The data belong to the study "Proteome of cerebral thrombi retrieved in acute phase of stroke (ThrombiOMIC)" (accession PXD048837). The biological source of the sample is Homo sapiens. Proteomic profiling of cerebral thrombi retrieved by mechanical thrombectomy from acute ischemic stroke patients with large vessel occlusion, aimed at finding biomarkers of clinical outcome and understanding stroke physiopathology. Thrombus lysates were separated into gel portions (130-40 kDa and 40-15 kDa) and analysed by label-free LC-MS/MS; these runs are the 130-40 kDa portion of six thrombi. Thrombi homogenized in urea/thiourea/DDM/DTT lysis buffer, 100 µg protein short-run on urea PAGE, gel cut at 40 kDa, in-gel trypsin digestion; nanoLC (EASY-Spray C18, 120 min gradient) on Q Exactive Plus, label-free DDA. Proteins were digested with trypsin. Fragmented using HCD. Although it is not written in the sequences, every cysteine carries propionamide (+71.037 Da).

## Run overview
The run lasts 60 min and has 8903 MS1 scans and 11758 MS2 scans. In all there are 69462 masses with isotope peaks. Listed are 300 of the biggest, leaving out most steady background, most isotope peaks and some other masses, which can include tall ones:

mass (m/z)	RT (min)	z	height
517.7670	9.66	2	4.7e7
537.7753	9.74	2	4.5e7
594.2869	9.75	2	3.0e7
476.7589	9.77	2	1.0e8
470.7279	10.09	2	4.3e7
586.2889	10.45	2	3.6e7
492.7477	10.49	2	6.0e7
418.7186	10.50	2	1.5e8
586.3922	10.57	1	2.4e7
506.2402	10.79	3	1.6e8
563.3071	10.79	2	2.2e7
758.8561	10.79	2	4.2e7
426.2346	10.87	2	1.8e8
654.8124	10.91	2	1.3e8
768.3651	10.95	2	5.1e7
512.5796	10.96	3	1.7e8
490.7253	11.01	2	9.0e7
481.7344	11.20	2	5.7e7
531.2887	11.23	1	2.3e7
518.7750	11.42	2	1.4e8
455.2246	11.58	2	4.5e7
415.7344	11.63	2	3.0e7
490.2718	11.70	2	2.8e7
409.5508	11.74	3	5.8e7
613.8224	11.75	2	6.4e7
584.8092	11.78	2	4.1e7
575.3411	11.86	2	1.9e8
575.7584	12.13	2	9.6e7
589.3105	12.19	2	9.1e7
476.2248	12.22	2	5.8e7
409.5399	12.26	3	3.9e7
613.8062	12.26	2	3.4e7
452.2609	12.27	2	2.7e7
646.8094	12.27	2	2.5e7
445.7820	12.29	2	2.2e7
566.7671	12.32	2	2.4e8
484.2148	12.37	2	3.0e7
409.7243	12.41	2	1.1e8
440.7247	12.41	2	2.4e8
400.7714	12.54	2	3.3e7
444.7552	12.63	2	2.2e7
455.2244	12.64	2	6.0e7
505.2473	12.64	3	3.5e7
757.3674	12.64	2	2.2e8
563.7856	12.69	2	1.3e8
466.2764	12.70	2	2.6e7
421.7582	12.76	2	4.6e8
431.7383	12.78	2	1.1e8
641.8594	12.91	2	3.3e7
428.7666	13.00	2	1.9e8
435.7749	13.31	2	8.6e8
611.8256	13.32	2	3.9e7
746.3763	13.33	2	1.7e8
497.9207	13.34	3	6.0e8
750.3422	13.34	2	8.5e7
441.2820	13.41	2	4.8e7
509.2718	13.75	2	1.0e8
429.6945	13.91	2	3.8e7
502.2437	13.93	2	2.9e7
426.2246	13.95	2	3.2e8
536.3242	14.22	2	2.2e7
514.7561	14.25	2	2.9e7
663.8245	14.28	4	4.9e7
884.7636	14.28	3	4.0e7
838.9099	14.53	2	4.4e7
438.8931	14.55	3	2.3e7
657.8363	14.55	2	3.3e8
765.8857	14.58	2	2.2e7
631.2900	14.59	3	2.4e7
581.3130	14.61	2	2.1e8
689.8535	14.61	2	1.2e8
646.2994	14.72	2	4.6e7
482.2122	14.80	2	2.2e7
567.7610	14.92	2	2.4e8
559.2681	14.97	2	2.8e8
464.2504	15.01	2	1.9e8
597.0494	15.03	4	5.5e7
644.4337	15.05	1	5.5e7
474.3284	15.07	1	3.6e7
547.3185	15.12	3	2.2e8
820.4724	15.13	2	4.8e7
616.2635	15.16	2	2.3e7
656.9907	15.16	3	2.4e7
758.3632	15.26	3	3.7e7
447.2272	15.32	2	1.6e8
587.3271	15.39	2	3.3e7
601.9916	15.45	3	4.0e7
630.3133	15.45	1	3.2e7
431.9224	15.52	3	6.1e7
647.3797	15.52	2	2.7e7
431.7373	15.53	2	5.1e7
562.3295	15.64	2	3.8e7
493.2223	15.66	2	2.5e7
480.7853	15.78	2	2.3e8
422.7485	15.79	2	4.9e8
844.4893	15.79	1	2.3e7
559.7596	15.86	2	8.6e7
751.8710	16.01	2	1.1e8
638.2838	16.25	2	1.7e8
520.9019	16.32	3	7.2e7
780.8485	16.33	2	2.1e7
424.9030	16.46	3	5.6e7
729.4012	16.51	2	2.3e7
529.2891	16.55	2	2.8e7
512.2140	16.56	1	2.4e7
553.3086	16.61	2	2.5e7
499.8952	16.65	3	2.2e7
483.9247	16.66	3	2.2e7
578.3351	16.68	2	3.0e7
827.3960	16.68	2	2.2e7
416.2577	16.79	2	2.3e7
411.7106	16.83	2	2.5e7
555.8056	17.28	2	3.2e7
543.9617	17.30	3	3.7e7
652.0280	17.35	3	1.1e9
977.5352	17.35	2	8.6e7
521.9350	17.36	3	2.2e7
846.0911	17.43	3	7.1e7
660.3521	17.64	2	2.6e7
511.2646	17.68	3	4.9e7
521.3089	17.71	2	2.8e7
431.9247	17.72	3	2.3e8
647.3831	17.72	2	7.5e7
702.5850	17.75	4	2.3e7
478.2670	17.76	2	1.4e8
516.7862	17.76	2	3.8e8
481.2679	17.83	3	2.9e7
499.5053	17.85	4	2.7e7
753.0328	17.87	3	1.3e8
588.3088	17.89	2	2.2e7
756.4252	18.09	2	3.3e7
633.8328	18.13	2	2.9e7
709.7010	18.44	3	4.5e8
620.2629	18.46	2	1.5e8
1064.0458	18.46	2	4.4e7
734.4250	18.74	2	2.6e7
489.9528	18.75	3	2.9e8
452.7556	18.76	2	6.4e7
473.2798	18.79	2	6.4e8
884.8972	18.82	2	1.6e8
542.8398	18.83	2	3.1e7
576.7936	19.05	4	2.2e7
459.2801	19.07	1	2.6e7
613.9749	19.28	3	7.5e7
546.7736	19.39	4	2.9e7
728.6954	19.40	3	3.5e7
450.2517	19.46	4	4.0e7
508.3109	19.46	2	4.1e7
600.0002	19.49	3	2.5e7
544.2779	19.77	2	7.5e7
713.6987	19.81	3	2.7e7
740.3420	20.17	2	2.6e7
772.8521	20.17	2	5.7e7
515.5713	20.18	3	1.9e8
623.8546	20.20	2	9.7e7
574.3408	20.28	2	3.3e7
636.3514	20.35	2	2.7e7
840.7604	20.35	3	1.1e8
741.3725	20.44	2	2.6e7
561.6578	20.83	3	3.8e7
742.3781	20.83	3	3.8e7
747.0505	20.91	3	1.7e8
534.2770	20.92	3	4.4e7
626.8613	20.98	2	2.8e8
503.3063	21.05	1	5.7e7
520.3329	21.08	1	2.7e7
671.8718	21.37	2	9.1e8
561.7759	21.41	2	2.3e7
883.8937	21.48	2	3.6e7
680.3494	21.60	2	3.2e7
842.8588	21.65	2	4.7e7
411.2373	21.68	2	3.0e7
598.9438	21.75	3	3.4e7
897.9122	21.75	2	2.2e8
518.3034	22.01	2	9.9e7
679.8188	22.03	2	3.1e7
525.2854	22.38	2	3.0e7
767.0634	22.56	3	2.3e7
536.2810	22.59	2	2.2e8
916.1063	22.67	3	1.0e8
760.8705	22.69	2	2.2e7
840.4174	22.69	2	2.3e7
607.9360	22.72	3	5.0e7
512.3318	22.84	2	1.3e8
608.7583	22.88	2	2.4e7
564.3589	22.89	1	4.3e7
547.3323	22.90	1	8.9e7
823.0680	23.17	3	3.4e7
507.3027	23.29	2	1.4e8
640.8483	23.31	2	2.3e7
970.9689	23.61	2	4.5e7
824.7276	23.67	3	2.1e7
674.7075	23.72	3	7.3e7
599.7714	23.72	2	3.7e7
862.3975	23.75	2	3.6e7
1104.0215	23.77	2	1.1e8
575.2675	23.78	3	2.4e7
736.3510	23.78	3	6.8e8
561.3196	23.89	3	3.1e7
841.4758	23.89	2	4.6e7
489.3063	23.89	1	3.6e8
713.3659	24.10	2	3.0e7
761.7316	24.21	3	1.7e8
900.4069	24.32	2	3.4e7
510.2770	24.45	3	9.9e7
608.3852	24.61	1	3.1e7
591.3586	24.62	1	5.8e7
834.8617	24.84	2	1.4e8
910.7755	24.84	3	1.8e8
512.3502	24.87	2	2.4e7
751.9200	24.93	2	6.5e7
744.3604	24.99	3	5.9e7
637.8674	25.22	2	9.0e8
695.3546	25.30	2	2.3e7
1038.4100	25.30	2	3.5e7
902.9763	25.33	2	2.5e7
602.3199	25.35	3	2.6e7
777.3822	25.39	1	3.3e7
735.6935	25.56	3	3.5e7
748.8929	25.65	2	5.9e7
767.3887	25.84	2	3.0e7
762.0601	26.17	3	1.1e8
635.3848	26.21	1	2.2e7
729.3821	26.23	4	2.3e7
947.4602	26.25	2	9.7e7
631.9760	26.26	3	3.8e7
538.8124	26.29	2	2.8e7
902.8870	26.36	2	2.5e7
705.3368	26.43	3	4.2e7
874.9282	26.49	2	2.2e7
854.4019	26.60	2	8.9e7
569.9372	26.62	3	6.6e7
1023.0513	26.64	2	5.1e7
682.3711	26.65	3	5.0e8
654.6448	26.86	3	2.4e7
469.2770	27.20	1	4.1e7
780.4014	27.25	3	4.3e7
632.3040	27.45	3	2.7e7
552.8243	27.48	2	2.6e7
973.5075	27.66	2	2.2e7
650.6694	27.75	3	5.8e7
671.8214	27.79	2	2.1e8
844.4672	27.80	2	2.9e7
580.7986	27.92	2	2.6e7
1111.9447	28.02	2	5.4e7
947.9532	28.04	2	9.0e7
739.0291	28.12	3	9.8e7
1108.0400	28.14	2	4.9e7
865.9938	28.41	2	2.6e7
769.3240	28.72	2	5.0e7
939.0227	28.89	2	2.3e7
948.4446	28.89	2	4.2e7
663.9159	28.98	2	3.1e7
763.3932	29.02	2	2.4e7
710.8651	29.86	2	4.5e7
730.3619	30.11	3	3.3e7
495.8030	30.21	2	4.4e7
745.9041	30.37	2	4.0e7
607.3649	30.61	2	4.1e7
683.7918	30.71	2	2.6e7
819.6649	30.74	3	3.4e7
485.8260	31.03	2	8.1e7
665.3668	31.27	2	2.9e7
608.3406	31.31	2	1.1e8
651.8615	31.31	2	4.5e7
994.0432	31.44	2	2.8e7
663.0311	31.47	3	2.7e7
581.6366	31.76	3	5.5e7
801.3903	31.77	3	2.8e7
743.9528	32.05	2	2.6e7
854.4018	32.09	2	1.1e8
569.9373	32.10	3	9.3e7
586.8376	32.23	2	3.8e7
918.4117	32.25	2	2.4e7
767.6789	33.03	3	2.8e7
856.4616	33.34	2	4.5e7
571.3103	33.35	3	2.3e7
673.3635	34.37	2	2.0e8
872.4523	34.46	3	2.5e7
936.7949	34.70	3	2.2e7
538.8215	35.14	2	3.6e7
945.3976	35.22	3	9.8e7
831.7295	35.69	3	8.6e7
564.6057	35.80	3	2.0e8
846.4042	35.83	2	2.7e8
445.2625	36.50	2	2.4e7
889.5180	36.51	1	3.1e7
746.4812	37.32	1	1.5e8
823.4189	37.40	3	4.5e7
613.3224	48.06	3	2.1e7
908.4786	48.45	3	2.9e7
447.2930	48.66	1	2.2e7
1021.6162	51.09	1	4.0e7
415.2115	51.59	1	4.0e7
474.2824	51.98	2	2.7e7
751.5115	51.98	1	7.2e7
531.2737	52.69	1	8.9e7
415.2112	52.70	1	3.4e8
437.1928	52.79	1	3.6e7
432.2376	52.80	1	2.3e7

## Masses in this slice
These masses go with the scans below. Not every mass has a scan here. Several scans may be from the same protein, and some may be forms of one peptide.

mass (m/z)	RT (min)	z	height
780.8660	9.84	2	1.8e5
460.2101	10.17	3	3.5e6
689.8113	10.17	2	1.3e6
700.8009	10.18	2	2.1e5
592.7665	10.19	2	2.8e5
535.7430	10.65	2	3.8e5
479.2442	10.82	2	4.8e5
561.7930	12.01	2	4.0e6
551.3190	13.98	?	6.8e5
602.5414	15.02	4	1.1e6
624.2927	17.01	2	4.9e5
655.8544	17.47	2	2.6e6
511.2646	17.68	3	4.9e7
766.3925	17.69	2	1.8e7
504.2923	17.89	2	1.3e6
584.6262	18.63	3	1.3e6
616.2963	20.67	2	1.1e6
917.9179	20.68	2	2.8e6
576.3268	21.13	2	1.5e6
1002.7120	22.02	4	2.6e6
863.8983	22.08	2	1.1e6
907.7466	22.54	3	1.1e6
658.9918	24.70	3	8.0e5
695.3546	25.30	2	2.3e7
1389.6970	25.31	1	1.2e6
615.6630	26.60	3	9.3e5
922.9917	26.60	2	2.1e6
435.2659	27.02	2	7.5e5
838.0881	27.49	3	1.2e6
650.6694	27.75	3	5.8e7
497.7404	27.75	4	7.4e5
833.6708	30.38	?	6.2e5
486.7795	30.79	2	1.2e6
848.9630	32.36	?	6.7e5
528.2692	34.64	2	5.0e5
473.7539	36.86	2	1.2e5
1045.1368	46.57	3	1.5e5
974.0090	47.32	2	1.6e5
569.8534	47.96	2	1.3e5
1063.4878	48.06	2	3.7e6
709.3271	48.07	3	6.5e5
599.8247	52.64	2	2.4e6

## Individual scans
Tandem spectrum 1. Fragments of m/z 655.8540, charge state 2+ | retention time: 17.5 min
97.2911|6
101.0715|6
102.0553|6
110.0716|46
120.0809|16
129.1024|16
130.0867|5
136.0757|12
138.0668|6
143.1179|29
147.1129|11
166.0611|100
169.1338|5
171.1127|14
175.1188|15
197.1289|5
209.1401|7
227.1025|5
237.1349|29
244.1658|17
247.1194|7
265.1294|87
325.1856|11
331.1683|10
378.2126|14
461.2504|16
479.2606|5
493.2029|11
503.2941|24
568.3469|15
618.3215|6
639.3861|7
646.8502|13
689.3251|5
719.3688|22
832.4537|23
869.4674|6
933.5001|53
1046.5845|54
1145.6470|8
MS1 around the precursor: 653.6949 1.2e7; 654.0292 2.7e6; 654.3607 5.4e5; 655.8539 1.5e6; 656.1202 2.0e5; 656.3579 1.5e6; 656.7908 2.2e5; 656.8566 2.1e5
Likeliest peptide: [Formyl]-HVLTLTDQVTR
Estimated confidence: probable
From: Integrin beta-3 (ITGB3, P05106)
Ion assignments:
  101.07 imm(Q)
  110.07 imm(H)
  138.07 a1
  166.06 b1
  175.12 y1
  237.13 a2
  247.12 b2-18
  265.13 b2
  378.21 b3
  461.25 b4-18
  479.26 b4
  503.29 y4
  618.32 y5
  646.85 parent-18^2
  719.37 y6
  832.45 y7
  933.50 y8
  1046.58 y9
  1145.65 y10

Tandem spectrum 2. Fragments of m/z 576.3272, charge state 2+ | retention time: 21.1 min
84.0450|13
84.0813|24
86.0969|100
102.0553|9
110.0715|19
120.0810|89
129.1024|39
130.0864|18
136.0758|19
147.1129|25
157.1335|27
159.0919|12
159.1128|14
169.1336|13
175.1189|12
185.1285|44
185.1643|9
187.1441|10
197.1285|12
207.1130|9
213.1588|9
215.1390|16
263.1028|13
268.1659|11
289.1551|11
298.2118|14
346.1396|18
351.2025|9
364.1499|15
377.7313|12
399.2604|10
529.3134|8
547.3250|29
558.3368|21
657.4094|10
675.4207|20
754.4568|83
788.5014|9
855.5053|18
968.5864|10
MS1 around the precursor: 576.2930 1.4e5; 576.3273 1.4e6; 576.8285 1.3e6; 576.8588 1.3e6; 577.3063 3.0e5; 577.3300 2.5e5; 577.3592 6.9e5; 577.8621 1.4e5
Likeliest peptide: [Formyl]-SFTIKPVGFK
Estimated confidence: possible
Competing matches: S[Formyl]FTIKPVGFK, unlikely
From: Integrin beta-3 (ITGB3, P05106)
Ion assignments for the leading candidate:
  84.08 imm(K-17)
  86.10 imm(L/I)
  120.08 imm(F)
  129.10 y1-18
  130.09 y1-17
  147.11 y1
  169.13 internal-PV-28
  187.14 internal-TI-28
  197.13 internal-PV
  215.14 internal-TI
  263.10 b2
  346.14 b3-18
  351.20 y3
  364.15 b3
  547.33 y5
  675.42 y6
  788.50 y7

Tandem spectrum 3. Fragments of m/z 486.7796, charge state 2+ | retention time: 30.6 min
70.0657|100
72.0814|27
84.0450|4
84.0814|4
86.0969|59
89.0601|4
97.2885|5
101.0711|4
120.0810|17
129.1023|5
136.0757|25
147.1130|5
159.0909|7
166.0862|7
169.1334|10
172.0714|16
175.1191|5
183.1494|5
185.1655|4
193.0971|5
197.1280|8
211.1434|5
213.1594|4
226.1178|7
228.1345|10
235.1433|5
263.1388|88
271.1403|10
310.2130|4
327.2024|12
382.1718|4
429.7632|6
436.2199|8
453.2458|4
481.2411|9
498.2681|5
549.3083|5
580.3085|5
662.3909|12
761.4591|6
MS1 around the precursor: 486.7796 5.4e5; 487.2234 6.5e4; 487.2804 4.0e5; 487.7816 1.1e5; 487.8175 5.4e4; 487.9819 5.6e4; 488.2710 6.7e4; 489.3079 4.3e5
Likeliest peptide: GNVQVVIPF
Estimated confidence: confident
From: Ubiquitin-like modifier-activating enzyme 1 (UBA1, P22314)
Ion assignments:
  70.07 imm(P)
  72.08 imm(V)
  84.05 imm(Q-17)
  86.10 imm(L/I)
  101.07 imm(Q)
  120.08 imm(F)
  166.09 y1
  172.07 b2
  183.15 internal-IP-28
  185.17 internal-VI-28
  211.14 internal-IP
  213.16 internal-VI
  228.13 internal-VQ
  263.14 y2
  271.14 b3
  310.21 internal-VIP
  327.20 internal-VQV
  382.17 b4-17
  481.24 b5-17
  498.27 b5
  580.31 b6-17

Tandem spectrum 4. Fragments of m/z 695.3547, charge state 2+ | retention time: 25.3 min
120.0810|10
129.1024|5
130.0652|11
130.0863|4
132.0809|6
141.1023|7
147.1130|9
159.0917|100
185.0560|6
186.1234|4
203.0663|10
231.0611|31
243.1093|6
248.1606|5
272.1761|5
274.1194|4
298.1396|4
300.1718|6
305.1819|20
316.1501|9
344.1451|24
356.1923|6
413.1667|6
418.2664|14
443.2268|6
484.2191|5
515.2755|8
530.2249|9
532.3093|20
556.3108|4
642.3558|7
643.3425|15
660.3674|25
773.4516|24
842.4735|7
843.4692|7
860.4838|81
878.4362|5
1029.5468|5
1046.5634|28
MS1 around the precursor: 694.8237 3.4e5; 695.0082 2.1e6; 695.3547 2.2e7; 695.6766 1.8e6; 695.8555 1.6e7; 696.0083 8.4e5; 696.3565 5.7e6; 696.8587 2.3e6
Likeliest peptide: DDLWSIQNLGTK
Estimated confidence: confident
From: Integrin beta-3 (ITGB3, P05106)
Ion assignments:
  129.10 y1-18
  130.09 y1-17
  147.11 y1
  159.09 imm(W)
  203.07 a2
  231.06 b2
  243.11 internal-QN
  248.16 y2
  272.18 internal-LW-28
  274.12 internal-WS
  300.17 internal-LW
  305.18 y3
  316.15 a3
  344.15 b3
  356.19 internal-IQN
  418.27 y4
  443.23 internal-SIQN
  530.22 b4
  532.31 y5
  642.36 y6-18
  643.34 y6-17
  660.37 y6
  773.45 y7
  842.47 y8-18
  860.48 y8
  1046.56 y9

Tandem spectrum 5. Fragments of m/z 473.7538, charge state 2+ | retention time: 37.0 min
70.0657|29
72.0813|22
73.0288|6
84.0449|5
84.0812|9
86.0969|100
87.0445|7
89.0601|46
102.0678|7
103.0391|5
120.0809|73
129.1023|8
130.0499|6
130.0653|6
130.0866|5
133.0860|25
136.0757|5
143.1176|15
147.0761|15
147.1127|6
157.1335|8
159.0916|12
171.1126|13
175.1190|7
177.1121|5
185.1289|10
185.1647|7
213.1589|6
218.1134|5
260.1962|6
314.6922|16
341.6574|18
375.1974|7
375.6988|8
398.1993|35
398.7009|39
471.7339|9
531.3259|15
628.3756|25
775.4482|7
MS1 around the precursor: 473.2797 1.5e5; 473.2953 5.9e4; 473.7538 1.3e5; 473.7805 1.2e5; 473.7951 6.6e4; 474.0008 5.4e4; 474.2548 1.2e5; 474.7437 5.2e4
Likeliest peptide: no confident match

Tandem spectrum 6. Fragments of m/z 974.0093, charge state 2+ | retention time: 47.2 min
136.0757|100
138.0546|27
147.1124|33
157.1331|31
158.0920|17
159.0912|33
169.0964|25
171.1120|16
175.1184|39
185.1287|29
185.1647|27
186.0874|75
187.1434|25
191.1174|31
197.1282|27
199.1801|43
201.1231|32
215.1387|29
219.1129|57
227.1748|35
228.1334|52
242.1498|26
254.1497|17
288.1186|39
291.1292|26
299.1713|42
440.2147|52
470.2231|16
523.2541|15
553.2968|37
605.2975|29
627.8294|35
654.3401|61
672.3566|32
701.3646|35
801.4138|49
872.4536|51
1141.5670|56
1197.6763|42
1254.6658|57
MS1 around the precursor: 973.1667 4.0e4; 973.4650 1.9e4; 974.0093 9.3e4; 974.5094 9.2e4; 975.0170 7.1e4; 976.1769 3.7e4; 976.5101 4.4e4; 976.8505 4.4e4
Likeliest peptide: EGTLGLTPAVSDLFAAINAS
Estimated confidence: probable
From: Protein 4.2 (EPB42, P16452)
Ion assignments:
  288.12 b3
  291.13 y3
  299.17 internal-AIN
  440.21 b5-18
  470.22 internal-PAVSD
  553.30 b6-18
  654.34 b7-18
  672.36 b7
  1141.57 b12
  1254.67 b13

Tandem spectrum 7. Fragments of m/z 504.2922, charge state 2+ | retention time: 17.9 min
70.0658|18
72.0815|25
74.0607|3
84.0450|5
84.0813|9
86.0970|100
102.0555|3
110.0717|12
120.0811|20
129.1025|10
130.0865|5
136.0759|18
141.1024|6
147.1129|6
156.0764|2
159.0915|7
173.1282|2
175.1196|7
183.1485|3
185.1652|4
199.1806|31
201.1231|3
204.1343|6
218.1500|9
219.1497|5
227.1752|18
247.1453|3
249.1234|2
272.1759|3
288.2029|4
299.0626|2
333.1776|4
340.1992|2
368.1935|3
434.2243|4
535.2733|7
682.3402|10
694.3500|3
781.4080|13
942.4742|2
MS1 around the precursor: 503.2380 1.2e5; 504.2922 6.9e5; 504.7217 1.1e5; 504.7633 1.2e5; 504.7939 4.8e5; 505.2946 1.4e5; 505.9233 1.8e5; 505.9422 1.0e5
Likeliest peptide: LLVFTTDAK
Estimated confidence: confident
From: Integrin beta-3 (ITGB3, P05106)
Ion assignments:
  72.08 imm(V)
  74.06 imm(T)
  84.08 imm(K-17)
  86.10 imm(L/I)
  120.08 imm(F)
  129.10 y1-18
  130.09 y1-17
  147.11 y1
  199.18 a2
  201.12 y2-17
  218.15 y2
  219.15 internal-VF-28
  227.18 b2
  247.15 internal-VF
  249.12 internal-FT
  333.18 y3
  434.22 y4
  535.27 y5
  682.34 y6
  781.41 y7

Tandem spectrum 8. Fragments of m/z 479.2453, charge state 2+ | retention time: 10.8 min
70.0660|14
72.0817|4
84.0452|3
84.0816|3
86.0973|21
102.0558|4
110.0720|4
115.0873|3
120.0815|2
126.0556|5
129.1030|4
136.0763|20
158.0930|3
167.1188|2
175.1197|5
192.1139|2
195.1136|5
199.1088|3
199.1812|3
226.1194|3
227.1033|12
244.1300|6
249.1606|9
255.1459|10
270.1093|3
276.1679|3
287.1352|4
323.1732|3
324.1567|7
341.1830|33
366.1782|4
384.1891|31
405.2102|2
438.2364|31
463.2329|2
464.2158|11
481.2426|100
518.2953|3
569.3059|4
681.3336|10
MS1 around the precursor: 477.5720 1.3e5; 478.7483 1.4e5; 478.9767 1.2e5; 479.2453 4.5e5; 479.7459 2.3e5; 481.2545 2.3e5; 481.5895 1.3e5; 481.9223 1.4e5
Likeliest peptide: YLSNAYAR
Estimated confidence: unlikely
From: Chloride intracellular channel protein 1 (CLIC1, O00299), if the peptide is right
Ion assignments:
  86.10 imm(L/I)
  136.08 imm(Y)
  158.09 y1-17
  175.12 y1
  249.16 a2
  463.23 y4-17
  681.33 y6

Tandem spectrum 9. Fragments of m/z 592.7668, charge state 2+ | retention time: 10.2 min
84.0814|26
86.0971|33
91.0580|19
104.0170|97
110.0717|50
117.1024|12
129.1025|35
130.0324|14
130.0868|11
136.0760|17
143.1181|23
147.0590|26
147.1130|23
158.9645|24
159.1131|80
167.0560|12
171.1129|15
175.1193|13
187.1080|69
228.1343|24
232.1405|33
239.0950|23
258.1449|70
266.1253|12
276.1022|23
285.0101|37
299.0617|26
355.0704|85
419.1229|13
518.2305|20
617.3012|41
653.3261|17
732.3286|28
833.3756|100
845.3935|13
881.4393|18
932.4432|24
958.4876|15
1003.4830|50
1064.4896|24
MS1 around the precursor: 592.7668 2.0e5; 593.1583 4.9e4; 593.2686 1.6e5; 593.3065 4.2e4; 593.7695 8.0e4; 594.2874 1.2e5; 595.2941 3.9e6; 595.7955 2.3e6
Likeliest peptide: CEDITQNYK
Estimated confidence: probable
From: Protein 4.2 (EPB42, P16452)
Ion assignments:
  84.08 imm(K-17)
  86.10 imm(L/I)
  129.10 y1-18
  130.09 y1-17
  136.08 imm(Y)
  147.06 a1
  147.11 y1
  276.10 a2
  419.12 b3
  653.33 y5
  881.44 y7

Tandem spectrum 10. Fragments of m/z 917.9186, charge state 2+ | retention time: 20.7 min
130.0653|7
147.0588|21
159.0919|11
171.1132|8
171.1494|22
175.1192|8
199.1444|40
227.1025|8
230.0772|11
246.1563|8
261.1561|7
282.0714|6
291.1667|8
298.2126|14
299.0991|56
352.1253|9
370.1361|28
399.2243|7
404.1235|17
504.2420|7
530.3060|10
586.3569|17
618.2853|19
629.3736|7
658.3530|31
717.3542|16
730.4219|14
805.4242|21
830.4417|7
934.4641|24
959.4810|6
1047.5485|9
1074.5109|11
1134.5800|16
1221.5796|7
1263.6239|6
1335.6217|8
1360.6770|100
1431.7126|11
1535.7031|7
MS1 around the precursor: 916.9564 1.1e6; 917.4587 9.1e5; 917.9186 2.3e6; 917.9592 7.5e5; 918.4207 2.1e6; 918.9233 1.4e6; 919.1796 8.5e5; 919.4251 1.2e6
Likeliest peptide: DNCAPESIEFPVSEAR
Estimated confidence: confident
From: Integrin beta-3 (ITGB3, P05106)
Ion assignments:
  175.12 y1
  227.10 internal-PE
  230.08 b2
  246.16 y2
  404.12 b3
  658.35 y6
  805.42 y7
  934.46 y8
  1047.55 y9
  1134.58 y10
  1263.62 y11
  1360.68 y12
  1431.71 y13
Likely interfering peptide: VVVAENFDEIVNNENK, 2+, precursor 916.96. Ions: b2 199.14, y2 261.16, b3 298.21, y4 504.24, y5 618.29, y6 717.35, y7 830.44, y8 959.48, y9 1074.51, y10 1221.58, y11 1335.62, y13 1535.70

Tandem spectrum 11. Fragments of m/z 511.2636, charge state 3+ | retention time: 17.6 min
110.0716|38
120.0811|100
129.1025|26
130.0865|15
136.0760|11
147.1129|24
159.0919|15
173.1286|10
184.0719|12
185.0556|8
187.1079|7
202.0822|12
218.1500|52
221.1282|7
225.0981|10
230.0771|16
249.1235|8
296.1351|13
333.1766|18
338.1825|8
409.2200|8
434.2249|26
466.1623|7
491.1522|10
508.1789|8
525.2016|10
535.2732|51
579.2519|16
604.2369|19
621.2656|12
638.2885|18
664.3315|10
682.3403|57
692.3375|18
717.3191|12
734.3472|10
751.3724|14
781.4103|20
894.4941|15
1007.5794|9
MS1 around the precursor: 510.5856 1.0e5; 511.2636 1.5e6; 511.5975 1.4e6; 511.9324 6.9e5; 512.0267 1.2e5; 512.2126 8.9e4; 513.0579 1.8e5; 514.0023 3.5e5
Relative to scan 7, this peptide measures about 524.20 Da heavier. Shared peaks include scan 7's y1, y2, y3, y4, y5, y6 and y7. Moved by the same mass: that scan's b2 to 751.37 (b7 here).
Likeliest peptide: NDASHLLVFTTDAK
Estimated confidence: confident
From: Integrin beta-3 (ITGB3, P05106)
Ion assignments:
  110.07 imm(H)
  120.08 imm(F)
  129.10 y1-18
  130.09 y1-17
  147.11 y1
  202.08 a2
  218.15 y2
  221.13 internal-FT-28
  225.10 internal-SH
  230.08 b2
  249.12 internal-FT
  296.14 internal-ASH
  333.18 y3
  338.18 internal-SHL
  409.22 internal-ASHL
  434.22 y4
  508.18 b5-17
  525.20 b5
  535.27 y5
  621.27 b6-17
  638.29 b6
  664.33 y6-18
  682.34 y6
  734.35 b7-17
  751.37 b7
  781.41 y7
  894.49 y8
  1007.58 y9

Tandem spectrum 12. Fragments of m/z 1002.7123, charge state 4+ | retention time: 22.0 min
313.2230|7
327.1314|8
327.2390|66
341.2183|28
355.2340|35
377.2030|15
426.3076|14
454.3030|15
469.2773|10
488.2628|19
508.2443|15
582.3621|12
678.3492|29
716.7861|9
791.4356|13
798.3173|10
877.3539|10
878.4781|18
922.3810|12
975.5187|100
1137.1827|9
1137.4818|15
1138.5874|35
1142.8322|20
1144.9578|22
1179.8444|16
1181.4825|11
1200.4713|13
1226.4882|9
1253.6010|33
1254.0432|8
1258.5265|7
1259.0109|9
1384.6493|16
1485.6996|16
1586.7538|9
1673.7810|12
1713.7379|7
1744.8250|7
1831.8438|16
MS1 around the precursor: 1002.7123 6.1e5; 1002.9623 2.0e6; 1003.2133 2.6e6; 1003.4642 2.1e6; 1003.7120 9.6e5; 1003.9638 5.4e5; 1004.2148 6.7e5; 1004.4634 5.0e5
Likeliest peptide: LAGIVQPNDGQCHVGSDNHYSASTTMDYPSLGLMTEK
Estimated confidence: probable
From: Integrin beta-3 (ITGB3, P05106)
Ion assignments:
  327.13 internal-PND
  327.24 a4
  341.22 internal-IVQ
  355.23 b4
  377.20 y3
  426.31 a5
  454.30 b5
  488.26 y9^2
  508.24 y4
  582.36 b6
  678.35 y6
  791.44 y7
  975.52 y9
  1138.59 y10
  1142.83 y31^3
  1253.60 y11
  1384.65 y12
  1485.70 y13
  1586.75 y14
  1673.78 y15
  1713.74 y31^2
  1744.83 y16
  1831.84 y17

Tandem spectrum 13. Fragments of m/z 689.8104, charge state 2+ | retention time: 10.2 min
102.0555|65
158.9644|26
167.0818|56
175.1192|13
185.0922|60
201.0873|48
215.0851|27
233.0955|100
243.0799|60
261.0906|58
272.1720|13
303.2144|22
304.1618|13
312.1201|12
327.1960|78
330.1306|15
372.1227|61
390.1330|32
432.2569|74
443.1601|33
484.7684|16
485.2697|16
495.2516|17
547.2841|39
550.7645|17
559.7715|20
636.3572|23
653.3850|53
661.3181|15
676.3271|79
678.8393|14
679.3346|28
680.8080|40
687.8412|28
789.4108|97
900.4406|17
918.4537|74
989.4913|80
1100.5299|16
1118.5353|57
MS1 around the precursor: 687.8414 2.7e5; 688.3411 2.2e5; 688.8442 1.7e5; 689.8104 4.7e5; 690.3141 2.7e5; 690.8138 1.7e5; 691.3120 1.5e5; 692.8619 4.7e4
Likeliest peptide: EMEAELEDERK
Estimated confidence: confident
From: Myosin-9 (MYH9, P35579)
Ion assignments:
  102.06 a1
  201.09 internal-EA
  233.10 a2
  243.08 b2-18
  261.09 b2
  303.21 y2
  312.12 internal-EAE-18
  330.13 internal-EAE
  372.12 b3-18
  390.13 b3
  432.26 y3
  443.16 b4-18
  495.25 y8^2
  547.28 y4
  550.76 y9-18^2
  559.77 y9^2
  676.33 y5
  680.81 parent-18^2
  789.41 y6
  900.44 y7-18
  918.45 y7
  989.49 y8
  1100.53 y9-18
  1118.54 y9

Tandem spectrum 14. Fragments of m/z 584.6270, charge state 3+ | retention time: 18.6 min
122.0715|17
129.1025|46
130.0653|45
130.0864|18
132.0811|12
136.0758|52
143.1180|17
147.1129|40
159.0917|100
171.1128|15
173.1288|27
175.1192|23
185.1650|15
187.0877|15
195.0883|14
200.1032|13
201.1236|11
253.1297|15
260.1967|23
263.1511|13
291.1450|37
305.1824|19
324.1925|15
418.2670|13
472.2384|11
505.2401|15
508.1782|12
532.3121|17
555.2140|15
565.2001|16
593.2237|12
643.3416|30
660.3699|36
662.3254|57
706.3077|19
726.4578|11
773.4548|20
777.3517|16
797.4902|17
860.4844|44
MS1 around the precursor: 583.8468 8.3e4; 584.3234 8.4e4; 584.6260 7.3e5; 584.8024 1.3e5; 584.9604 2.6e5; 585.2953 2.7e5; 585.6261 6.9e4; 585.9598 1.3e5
Relative to scan 4, this peptide measures about 362.16 Da heavier. The peaks in common include that scan's y1, y3, y4, y5, y6, y7 and y8. Moved by the same mass: that scan's b2 to 593.22 (b5 here), b3 to 706.31 (b6 here).
Likeliest peptide: SM[Oxidation]KDDLWSIQNLGTK
Estimated confidence: confident
From: Integrin beta-3 (ITGB3, P05106)
Ion assignments:
  129.10 y1-18
  130.09 y1-17
  147.11 y1
  159.09 imm(W)
  201.12 y4-17^2
  305.18 y3
  418.27 y4
  472.24 internal-KDDL
  532.31 y5
  593.22 b5
  643.34 y6-17
  660.37 y6
  706.31 b6
  773.45 y7
  860.48 y8

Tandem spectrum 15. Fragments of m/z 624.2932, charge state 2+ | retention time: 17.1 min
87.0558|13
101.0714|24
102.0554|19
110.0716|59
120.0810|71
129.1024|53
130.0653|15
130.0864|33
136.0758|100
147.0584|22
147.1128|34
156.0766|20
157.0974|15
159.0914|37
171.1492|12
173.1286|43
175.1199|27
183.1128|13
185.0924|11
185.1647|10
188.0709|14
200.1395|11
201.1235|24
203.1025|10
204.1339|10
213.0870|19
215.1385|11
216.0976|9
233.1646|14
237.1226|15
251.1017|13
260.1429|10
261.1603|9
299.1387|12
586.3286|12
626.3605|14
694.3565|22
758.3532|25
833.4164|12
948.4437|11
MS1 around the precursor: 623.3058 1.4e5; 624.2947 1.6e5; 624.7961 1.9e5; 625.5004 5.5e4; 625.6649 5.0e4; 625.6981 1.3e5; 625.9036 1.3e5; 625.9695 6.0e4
Likeliest peptide: TTCLPM[Oxidation]FGYK
Estimated confidence: probable
From: Integrin beta-3 (ITGB3, P05106)
Ion assignments:
  120.08 imm(F)
  129.10 y1-18
  130.09 y1-17
  136.08 imm(Y)
  147.11 y1
  185.09 b2-18
  203.10 b2
  694.36 y6-64
  758.35 y6

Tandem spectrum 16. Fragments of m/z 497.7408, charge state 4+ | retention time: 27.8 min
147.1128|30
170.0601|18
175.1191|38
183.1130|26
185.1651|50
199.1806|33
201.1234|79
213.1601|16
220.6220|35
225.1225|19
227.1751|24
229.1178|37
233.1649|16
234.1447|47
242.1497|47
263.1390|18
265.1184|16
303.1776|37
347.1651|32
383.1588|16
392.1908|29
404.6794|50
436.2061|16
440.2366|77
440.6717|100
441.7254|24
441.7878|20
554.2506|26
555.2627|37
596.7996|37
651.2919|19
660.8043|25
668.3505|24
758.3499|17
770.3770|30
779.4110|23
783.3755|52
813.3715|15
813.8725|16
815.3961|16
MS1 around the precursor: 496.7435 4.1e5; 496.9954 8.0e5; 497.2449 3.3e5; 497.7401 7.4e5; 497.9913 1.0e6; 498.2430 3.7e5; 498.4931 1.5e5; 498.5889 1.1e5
Likeliest peptide: LQQELDDLLVDLDHQR and a calcium ion in place of two protons (+37.947 Da), position not fixed by the fragments
Estimated confidence: probable
From: Myosin-9 (MYH9, P35579)
Ion assignments:
  175.12 y1
  220.62 y3^2
  225.12 b2-17
  242.15 b2
  303.18 y2
  392.19 y6^2
  440.24 y3
  441.73 y7^2
  555.26 y4
  668.35 y5
  783.38 y6

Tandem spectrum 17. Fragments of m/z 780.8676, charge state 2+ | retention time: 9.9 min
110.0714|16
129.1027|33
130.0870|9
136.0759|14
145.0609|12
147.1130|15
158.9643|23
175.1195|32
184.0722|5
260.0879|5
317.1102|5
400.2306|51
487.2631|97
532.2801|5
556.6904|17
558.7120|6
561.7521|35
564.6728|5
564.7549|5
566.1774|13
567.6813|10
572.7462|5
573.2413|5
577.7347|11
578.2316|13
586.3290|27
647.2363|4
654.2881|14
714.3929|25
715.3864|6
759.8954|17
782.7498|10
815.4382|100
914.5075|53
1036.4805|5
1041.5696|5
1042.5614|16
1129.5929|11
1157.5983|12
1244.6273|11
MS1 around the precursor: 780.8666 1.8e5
Likeliest peptide: GSGDSS[Formyl]QVTQVSPQR
Estimated confidence: possible
Competing matches: GSGDS[Formyl]SQVTQVSPQR, unlikely
From: Integrin beta-3 (ITGB3, P05106)
Ion assignments for the leading candidate:
  145.06 b2
  175.12 y1
  184.07 b3-18
  260.09 internal-SGD
  317.11 b4
  400.23 y3
  487.26 y4
  586.33 y5
  714.39 y6
  815.44 y7
  914.51 y8
  1042.56 y9
  1157.60 y10
  1244.63 y11

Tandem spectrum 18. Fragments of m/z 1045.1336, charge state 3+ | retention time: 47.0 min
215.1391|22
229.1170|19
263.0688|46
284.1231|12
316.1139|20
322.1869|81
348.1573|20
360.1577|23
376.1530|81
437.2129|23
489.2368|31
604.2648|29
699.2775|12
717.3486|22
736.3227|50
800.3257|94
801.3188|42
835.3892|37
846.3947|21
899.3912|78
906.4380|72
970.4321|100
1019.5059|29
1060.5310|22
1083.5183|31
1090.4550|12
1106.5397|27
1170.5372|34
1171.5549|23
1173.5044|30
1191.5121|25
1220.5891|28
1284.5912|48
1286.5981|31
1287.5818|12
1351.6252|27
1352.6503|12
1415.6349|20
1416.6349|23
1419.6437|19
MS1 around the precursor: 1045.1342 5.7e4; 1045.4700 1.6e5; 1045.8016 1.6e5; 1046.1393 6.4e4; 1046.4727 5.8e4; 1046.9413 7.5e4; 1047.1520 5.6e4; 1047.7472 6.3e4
Likeliest peptide: M[Oxidation]DLIDLEDETIDAEVMNSLAVTM[Oxidation]DDFR
Estimated confidence: confident
From: Transitional endoplasmic reticulum ATPase (VCP, P55072)
Ion assignments:
  215.14 internal-TI
  229.12 internal-DL
  263.07 b2
  316.11 internal-DAE
  322.19 y2
  348.16 a3
  360.16 internal-EVM
  376.15 b3
  437.21 y3
  489.24 b4
  604.26 b5
  699.28 y5
  717.35 b6
  736.32 y6-64
  800.33 y6
  835.39 y7-64
  846.39 b7
  899.39 y7
  906.44 y8-64
  970.43 y8
  1083.52 y9
  1090.46 b9
  1170.54 y10
  1173.50 b10-18
  1191.51 b10
  1220.59 y11-64
  1284.59 y11
  1286.60 b11-18
  1351.63 y12-64
  1415.63 y12
  1416.63 y12 M+1

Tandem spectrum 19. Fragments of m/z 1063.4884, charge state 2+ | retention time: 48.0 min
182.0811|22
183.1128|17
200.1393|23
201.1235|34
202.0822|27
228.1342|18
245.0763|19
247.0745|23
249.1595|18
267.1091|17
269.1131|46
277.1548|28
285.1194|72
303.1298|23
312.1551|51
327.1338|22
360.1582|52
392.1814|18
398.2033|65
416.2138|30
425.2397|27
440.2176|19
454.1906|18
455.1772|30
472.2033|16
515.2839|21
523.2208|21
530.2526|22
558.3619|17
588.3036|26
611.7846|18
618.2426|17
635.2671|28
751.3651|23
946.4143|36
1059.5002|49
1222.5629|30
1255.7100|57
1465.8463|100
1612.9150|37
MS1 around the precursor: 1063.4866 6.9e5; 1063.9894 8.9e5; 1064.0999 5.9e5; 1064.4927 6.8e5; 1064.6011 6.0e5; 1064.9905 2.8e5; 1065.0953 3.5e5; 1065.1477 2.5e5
Likeliest peptide: QVEDYPVDIYYLMDLSY
Estimated confidence: confident
From: Integrin beta-3 (ITGB3, P05106)
Ion assignments:
  182.08 y1
  200.14 a2
  228.13 b2
  269.11 y2
  312.16 internal-PVD
  360.16 internal-LMD
  392.18 internal-DIY
  425.24 internal-PVDI
  440.22 internal-IYY
  454.19 b4-18
  455.18 b4-17
  472.20 b4
  523.22 internal-YLMD
  588.30 internal-PVDIY
  618.24 b5-17
  635.27 b5
  751.37 internal-PVDIYY
  946.41 b8
  1059.50 b9
  1222.56 b10

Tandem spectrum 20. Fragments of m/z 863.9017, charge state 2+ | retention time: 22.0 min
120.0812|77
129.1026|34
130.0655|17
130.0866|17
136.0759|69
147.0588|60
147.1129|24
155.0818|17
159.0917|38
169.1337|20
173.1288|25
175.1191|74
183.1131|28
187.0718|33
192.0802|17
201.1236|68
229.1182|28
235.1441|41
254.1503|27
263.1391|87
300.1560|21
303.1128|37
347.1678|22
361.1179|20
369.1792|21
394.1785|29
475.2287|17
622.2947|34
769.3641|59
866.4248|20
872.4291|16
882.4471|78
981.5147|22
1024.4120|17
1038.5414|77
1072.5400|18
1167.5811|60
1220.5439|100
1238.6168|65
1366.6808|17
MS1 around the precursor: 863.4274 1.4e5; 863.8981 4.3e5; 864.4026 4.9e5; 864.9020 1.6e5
Likeliest peptide: GECQAEGVLFFQGDR
Estimated confidence: probable
From: Hemopexin (HPX, P02790)
Ion assignments:
  120.08 imm(F)
  175.12 y1
  187.07 b2
  303.11 internal-CQ
  347.17 y3
  361.12 b3
  475.23 y4
  622.29 y5
  769.36 y6
  882.45 y7
  981.51 y8
  1038.54 y9
  1167.58 y10
  1238.62 y11
  1366.68 y12

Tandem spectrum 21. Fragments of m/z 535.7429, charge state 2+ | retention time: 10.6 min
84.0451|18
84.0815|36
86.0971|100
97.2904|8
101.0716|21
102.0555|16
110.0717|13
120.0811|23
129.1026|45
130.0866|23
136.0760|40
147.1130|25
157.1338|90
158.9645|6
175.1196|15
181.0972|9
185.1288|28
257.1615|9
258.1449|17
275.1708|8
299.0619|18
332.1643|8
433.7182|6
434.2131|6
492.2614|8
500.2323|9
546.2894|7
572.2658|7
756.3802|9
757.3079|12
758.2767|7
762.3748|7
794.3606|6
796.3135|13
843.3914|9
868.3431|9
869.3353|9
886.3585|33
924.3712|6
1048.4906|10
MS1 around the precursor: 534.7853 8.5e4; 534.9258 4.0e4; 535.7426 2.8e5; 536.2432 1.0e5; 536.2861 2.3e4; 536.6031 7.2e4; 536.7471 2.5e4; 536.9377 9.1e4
Likeliest peptide: ALEEAMEQK with a sodium ion in place of a proton (+21.982 Da); the site is not settled
Estimated confidence: probable
From: Myosin-9 (MYH9, P35579)
Ion assignments:
  84.05 imm(E-18)
  84.08 imm(K-17)
  86.10 imm(L/I)
  101.07 imm(Q)
  102.06 imm(E)
  129.10 y1-18
  130.09 y1-17
  147.11 y1
  157.13 a2
  185.13 b2
  257.16 y2-18
  258.14 y2-17
  275.17 y2
  500.23 y8^2
  757.31 y6
  796.31 b7
  868.34 y7-18
  869.34 y7-17
  886.36 y7
  924.37 b8

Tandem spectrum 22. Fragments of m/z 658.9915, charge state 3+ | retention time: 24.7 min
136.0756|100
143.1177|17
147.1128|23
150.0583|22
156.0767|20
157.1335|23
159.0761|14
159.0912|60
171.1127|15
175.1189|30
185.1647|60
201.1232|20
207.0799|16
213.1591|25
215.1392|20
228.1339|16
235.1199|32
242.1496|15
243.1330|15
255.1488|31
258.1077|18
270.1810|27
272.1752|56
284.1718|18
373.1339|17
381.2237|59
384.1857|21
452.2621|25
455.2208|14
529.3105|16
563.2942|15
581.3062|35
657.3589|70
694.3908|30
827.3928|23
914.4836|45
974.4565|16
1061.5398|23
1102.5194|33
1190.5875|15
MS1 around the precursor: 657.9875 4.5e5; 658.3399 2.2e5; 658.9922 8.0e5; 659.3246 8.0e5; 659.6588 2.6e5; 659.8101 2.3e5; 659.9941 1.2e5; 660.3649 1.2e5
Likeliest peptide: WIQDEIEFGYIEAPHK
Estimated confidence: confident
From: Protein-arginine deiminase type-2 (PADI2, Q9Y2J8)
Ion assignments:
  136.08 imm(Y)
  147.11 y1
  159.09 imm(W)
  215.14 internal-EI-28
  235.12 internal-PH
  242.15 internal-IQ
  243.13 internal-EI
  272.18 a2
  284.17 y2
  373.13 internal-QDE
  381.22 y3
  452.26 y4
  563.29 y5-18
  581.31 y5
  694.39 y6
  914.48 y8
  1061.54 y9
  1190.59 y10

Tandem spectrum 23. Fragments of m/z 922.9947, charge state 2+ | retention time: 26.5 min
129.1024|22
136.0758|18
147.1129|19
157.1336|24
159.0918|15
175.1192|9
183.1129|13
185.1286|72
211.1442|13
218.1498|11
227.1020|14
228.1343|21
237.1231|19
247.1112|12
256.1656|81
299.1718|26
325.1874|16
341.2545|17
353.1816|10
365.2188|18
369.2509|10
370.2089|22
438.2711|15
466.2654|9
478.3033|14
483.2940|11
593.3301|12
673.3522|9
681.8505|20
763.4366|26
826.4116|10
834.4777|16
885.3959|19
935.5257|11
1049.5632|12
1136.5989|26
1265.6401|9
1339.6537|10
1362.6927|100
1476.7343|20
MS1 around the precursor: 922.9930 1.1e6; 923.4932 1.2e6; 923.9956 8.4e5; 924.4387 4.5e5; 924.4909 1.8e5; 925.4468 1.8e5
Likeliest peptide: LAALNPESNTAGLDIFAK
Estimated confidence: confident
From: Chloride intracellular channel protein 1 (CLIC1, O00299)
Ion assignments:
  129.10 y1-18
  147.11 y1
  157.13 a2
  185.13 b2
  218.15 y2
  227.10 internal-PE
  228.13 internal-LN
  256.17 b3
  299.17 internal-ALN
  325.19 internal-LNP
  341.25 a4
  365.22 y3
  369.25 b4
  370.21 internal-AALN
  466.27 b5-17
  478.30 y4
  483.29 b5
  593.33 y5
  681.85 y13^2
  763.44 y7
  834.48 y8
  935.53 y9
  1049.56 y10
  1136.60 y11
  1265.64 y12
  1362.69 y13
  1476.73 y14

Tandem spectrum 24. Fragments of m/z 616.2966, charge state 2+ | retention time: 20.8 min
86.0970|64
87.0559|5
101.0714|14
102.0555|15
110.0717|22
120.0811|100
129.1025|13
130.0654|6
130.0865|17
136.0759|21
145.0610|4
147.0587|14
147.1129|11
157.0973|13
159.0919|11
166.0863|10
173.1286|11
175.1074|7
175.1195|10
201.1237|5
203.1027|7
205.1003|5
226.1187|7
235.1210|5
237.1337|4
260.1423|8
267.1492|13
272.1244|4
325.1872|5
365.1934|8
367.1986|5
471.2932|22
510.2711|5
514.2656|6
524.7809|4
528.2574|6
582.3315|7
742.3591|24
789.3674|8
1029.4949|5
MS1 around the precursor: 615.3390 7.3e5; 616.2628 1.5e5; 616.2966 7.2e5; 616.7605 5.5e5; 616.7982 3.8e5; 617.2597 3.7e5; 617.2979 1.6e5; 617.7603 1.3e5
Compared with scan 15, this peptide measures about 15.99 Da lighter. Shared peaks include scan 15's b2 and y1. Moved by the same mass: scan 15's y6 to 742.36.
Likeliest peptide: TTCLPMFGYK
Estimated confidence: confident
From: Integrin beta-3 (ITGB3, P05106)
Ion assignments:
  86.10 imm(L/I)
  120.08 imm(F)
  129.10 y1-18
  130.09 y1-17
  136.08 imm(Y)
  147.11 y1
  175.11 a2
  203.10 b2
  367.20 y3
  514.27 y4
  742.36 y6
  1029.49 y8

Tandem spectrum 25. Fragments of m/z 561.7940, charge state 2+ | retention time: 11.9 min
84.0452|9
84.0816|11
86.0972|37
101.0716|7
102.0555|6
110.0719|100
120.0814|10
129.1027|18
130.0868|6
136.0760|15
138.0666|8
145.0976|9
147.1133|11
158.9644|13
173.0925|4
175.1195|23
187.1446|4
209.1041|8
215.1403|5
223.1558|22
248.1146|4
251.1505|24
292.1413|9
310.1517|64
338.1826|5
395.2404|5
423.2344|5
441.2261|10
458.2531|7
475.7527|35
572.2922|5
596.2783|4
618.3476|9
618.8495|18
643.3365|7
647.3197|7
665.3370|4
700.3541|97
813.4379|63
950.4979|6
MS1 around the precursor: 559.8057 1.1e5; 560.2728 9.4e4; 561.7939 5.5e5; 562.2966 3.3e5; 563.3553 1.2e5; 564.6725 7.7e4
Likeliest peptide: TAHLGANPWR
Estimated confidence: confident
From: Platelet glycoprotein Ib beta chain (GP1BB, P13224)
Ion assignments:
  86.10 imm(L/I)
  110.07 imm(H)
  145.10 a2
  173.09 b2
  175.12 y1
  209.10 internal-AH
  223.16 internal-HL-28
  251.15 internal-HL
  292.14 b3-18
  310.15 b3
  395.24 a4
  423.23 b4
  441.23 y3-17
  458.25 y3
  475.75 y8^2
  572.29 y4
  643.34 y5
  665.34 b7
  700.35 y6
  813.44 y7
  950.50 y8

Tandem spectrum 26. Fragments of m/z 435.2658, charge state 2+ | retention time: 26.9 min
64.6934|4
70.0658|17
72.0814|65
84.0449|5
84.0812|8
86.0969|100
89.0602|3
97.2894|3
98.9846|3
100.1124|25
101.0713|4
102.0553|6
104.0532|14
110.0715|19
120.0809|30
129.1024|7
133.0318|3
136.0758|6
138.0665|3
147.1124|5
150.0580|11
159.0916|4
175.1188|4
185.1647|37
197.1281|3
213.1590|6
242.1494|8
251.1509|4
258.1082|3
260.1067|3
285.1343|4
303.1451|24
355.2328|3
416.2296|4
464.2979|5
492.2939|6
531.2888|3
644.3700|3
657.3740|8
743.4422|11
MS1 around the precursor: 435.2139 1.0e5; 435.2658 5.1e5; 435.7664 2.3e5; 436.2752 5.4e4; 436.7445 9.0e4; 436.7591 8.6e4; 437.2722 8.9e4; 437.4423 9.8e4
Likeliest peptide: no peptide assigned

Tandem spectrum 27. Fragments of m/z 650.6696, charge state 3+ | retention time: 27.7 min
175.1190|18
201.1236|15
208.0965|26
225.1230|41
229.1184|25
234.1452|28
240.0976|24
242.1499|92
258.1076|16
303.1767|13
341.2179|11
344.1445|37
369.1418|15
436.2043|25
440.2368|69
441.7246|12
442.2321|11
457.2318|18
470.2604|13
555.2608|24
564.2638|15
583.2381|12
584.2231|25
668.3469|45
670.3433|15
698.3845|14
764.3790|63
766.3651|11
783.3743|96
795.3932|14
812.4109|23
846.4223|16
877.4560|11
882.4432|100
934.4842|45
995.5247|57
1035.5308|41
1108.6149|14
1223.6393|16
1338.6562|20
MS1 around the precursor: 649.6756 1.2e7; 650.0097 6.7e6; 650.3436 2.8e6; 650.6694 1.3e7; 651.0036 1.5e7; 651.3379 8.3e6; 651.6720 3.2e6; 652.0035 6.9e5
Compared with scan 16, the neutral mass is about 37.95 Da lighter. Recurring here: scan 16's b2, y1, y2, y3, y4, y5, y6 and y7^2.
Likeliest peptide: LQQELDDLLVDLDHQR
Estimated confidence: confident
From: Myosin-9 (MYH9, P35579)
Ion assignments:
  175.12 y1
  201.12 internal-LD-28
  225.12 b2-17
  229.12 internal-LD
  240.10 internal-QE-18
  242.15 b2
  258.11 internal-QE
  303.18 y2
  344.14 internal-LDD
  440.24 y3
  441.72 y7^2
  457.23 internal-LDDL
  555.26 y4
  668.35 y5
  783.37 y6
  846.42 y14-17^2
  882.44 y7
  995.52 y8
  1108.61 y9
  1223.64 y10
  1338.66 y11
Likely interfering peptide: LQVELDNVTGLLSQSDSK, 3+, precursor 649.34. Ions: y2 234.15, b3 341.22, y4 436.20, b4 470.26, y5 564.26, y7 764.38, b7 812.41, y9 934.48, y10 1035.53

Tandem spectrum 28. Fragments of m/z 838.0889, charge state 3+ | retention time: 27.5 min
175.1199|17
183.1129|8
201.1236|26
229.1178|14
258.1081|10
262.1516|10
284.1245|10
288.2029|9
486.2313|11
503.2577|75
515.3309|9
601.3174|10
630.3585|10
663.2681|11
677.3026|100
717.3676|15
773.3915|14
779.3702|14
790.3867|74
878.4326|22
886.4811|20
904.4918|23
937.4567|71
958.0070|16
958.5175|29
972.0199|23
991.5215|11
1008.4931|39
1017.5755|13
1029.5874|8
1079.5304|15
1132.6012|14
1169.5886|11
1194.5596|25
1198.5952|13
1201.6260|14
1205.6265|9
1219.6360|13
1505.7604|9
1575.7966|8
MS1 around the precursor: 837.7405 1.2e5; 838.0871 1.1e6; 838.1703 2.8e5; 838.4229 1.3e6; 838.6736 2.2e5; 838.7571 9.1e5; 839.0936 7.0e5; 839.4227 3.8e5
Likeliest peptide: EVGTPHGIILDSVDAAFICPGSSR
Estimated confidence: confident
From: Hemopexin (HPX, P02790)
Ion assignments:
  175.12 y1
  201.12 a2
  229.12 b2
  258.11 internal-DAA
  262.15 y2
  486.23 y5-17
  503.26 y5
  601.32 b12-18^2
  677.30 y6
  717.37 b14^2
  773.39 b8-18
  790.39 y7
  886.48 b9-18
  904.49 b9
  937.46 y8
  1008.49 y9
  1017.58 b10
  1079.53 y10
  1132.60 b11
  1194.56 y11
  1201.63 b12-18
  1219.64 b12
  1575.80 b16

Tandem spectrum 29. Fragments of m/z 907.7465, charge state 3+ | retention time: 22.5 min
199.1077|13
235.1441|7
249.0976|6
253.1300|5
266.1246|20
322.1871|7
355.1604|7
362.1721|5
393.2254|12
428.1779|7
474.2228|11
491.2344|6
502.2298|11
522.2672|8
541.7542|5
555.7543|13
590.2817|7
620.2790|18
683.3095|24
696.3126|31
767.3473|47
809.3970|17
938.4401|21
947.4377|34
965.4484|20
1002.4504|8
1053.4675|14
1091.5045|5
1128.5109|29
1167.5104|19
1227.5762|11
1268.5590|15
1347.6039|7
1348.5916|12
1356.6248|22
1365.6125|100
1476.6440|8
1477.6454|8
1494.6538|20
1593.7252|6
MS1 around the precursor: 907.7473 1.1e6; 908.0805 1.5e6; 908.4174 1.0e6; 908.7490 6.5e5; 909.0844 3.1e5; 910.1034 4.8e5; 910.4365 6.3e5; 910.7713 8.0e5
Likeliest peptide: HQPQEFPTYVEPTNDEICEAFR
Estimated confidence: confident
From: Vitamin D-binding protein (GC, P02774)
Ion assignments:
  199.11 internal-PT
  249.10 b2-17
  266.12 b2
  322.19 y2
  355.16 internal-PQE
  362.17 internal-PTY
  393.23 y3
  428.18 internal-PTND
  474.22 b8-18^2
  491.23 b4
  502.23 internal-PQEF
  522.27 y4
  555.75 b9-18^2
  590.28 internal-PTYVE
  620.28 b5
  683.31 y11^2
  696.31 y5
  767.35 b6
  809.40 y6
  938.44 y7
  947.44 b8-18
  965.45 b8
  1053.47 y8
  1128.51 b9
  1167.51 y9
  1227.58 b10
  1268.56 y10
  1347.60 y11-18
  1348.59 y11-17
  1356.62 b11
  1365.61 y11
  1476.64 y12-18
  1477.65 y12-18 M+1
  1494.65 y12
  1593.73 y13

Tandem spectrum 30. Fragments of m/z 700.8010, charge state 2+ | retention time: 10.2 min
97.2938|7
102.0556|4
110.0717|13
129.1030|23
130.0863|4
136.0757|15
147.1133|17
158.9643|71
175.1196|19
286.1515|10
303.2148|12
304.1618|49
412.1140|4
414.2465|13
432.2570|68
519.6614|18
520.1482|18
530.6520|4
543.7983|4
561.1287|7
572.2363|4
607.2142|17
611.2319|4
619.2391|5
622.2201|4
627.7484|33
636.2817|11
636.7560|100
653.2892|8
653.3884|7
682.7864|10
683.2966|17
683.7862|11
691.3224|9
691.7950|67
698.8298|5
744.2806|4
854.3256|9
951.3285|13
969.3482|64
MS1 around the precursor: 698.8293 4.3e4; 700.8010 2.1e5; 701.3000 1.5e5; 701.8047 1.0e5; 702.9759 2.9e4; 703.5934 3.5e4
Compared with scan 13, the neutral mass is about 21.98 Da heavier. Shared peaks include that scan's y2 and y3. Shifted by that mass: that scan's b3 to 412.11.
Likeliest peptide: EMEAELEDERK plus a sodium ion in place of a proton (+21.982 Da), site not determined
Estimated confidence: probable
From: Myosin-9 (MYH9, P35579)
Ion assignments:
  102.06 imm(E)
  129.10 y1-18
  130.09 y1-17
  147.11 y1
  303.21 y2
  412.11 b3
  414.25 y3-18
  432.26 y3
  619.24 b10-17^2
  627.75 b10^2
  691.80 parent-18^2
  854.33 b7
  951.33 b8-18
  969.35 b8

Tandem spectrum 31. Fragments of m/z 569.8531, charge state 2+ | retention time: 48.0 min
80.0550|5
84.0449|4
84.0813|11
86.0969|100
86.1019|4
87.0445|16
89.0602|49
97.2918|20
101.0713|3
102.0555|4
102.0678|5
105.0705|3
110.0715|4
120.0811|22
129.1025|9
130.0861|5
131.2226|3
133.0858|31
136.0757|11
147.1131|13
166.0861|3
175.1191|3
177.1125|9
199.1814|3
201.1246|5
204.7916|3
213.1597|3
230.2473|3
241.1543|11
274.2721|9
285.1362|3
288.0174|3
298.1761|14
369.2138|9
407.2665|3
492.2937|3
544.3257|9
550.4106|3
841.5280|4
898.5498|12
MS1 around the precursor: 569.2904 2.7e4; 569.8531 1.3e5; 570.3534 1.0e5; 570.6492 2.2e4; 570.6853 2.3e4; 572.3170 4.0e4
Likeliest peptide: [Formyl]-VLGALLHFLK
Estimated confidence: probable
From: Protein 4.2 (EPB42, P16452)
Ion assignments:
  84.08 imm(K-17)
  86.10 imm(L/I)
  110.07 imm(H)
  120.08 imm(F)
  129.10 y1-18
  130.09 y1-17
  147.11 y1
  213.16 a2
  241.15 b2
  285.14 internal-HF
  298.18 b3
  369.21 b4
  407.27 y3
  544.33 y4
  841.53 y7
  898.55 y8

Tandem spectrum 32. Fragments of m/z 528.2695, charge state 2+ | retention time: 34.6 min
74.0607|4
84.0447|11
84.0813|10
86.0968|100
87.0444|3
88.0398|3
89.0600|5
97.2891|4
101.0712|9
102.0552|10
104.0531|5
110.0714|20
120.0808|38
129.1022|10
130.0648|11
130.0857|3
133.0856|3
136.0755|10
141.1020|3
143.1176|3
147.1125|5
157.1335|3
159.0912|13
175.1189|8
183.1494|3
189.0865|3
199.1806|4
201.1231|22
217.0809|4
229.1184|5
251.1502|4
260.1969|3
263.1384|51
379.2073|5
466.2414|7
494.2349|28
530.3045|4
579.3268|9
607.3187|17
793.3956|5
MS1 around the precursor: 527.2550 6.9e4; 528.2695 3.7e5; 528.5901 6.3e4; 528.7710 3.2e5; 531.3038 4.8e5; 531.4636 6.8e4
Likeliest peptide: DLQHIWPF
Estimated confidence: probable
From: (E3-independent) E2 ubiquitin-conjugating enzyme (UBE2O, Q9C0C9)
Ion assignments:
  84.04 imm(Q-17)
  86.10 imm(L/I)
  88.04 a1
  101.07 imm(Q)
  110.07 imm(H)
  120.08 imm(F)
  159.09 imm(W)
  201.12 a2
  229.12 b2
  251.15 internal-HI
  263.14 y2
  379.21 internal-LQH
  466.24 a4
  494.23 b4
  579.33 a5
  607.32 b5
  793.40 b6

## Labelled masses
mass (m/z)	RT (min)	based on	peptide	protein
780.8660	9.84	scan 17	GSGDSS[Formyl]QVTQVSPQR (site uncertain)	ITGB3
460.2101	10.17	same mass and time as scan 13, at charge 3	EMEAELEDERK	MYH9
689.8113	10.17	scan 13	EMEAELEDERK	MYH9
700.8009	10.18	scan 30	EMEAELEDERK with a sodium ion in place of a proton (+21.982 Da) (unlocalised)	MYH9
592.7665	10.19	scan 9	CEDITQNYK	EPB42
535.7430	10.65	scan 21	ALEEAMEQK plus a sodium ion in place of a proton (+21.982 Da), site not determined	MYH9
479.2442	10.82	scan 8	YLSNAYAR (only a guess)	CLIC1, if the peptide is right
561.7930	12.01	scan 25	TAHLGANPWR	GP1BB
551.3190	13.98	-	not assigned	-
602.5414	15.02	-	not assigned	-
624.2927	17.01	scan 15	TTCLPM[Oxidation]FGYK	ITGB3
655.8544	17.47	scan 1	[Formyl]-HVLTLTDQVTR	ITGB3
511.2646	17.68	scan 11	NDASHLLVFTTDAK	ITGB3
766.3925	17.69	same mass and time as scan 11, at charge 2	NDASHLLVFTTDAK	ITGB3
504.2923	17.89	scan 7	LLVFTTDAK	ITGB3
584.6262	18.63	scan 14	SM[Oxidation]KDDLWSIQNLGTK	ITGB3
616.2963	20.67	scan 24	TTCLPMFGYK	ITGB3
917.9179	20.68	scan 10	DNCAPESIEFPVSEAR	ITGB3
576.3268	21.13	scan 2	[Formyl]-SFTIKPVGFK (site uncertain)	ITGB3
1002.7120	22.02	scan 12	LAGIVQPNDGQCHVGSDNHYSASTTMDYPSLGLMTEK	ITGB3
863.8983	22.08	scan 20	GECQAEGVLFFQGDR	HPX
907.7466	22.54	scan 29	HQPQEFPTYVEPTNDEICEAFR	GC
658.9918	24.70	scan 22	WIQDEIEFGYIEAPHK	PADI2
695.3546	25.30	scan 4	DDLWSIQNLGTK	ITGB3
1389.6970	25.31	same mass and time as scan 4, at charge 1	DDLWSIQNLGTK	ITGB3
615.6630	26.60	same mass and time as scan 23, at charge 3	LAALNPESNTAGLDIFAK	CLIC1
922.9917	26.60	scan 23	LAALNPESNTAGLDIFAK	CLIC1
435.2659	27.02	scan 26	not assigned	-
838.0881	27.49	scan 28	EVGTPHGIILDSVDAAFICPGSSR	HPX
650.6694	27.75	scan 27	LQQELDDLLVDLDHQR	MYH9
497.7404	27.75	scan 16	LQQELDDLLVDLDHQR + a calcium ion in place of two protons (+37.947 Da) (site open)	MYH9
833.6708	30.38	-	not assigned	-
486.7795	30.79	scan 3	GNVQVVIPF	UBA1
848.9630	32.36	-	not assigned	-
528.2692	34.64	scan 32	DLQHIWPF	UBE2O
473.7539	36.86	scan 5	not assigned	-
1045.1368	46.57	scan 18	M[Oxidation]DLIDLEDETIDAEVMNSLAVTM[Oxidation]DDFR	VCP
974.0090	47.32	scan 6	EGTLGLTPAVSDLFAAINAS	EPB42
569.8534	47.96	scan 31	[Formyl]-VLGALLHFLK	EPB42
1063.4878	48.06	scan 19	QVEDYPVDIYYLMDLSY	ITGB3
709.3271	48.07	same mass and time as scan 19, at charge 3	QVEDYPVDIYYLMDLSY	ITGB3
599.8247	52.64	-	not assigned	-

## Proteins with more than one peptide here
- Scans 1, 2, 4, 7, 10, 11, 12, 14, 15, 17, 19 and 24: 11 peptides of Integrin beta-3 (ITGB3, P05106). These scans cover residues 73-88, 99-113, 132-163, 208-228, 266-279, 288-324 and 439-448 of its 788 residues.
- Scans 6, 9 and 31: 3 peptides of Protein 4.2 (EPB42, P16452). These scans cover residues 214-223, 373-392 and 428-436 of its 691 residues.
- Scans 13, 16, 21, 27 and 30: 3 peptides of Myosin-9 (MYH9, P35579). These scans cover residues 1418-1433, 1484-1492 and 1593-1603 of its 1960 residues.
- Scans 20 and 28: 2 peptides of Hemopexin (HPX, P02790). These scans cover residues 152-166 and 348-371 of its 462 residues.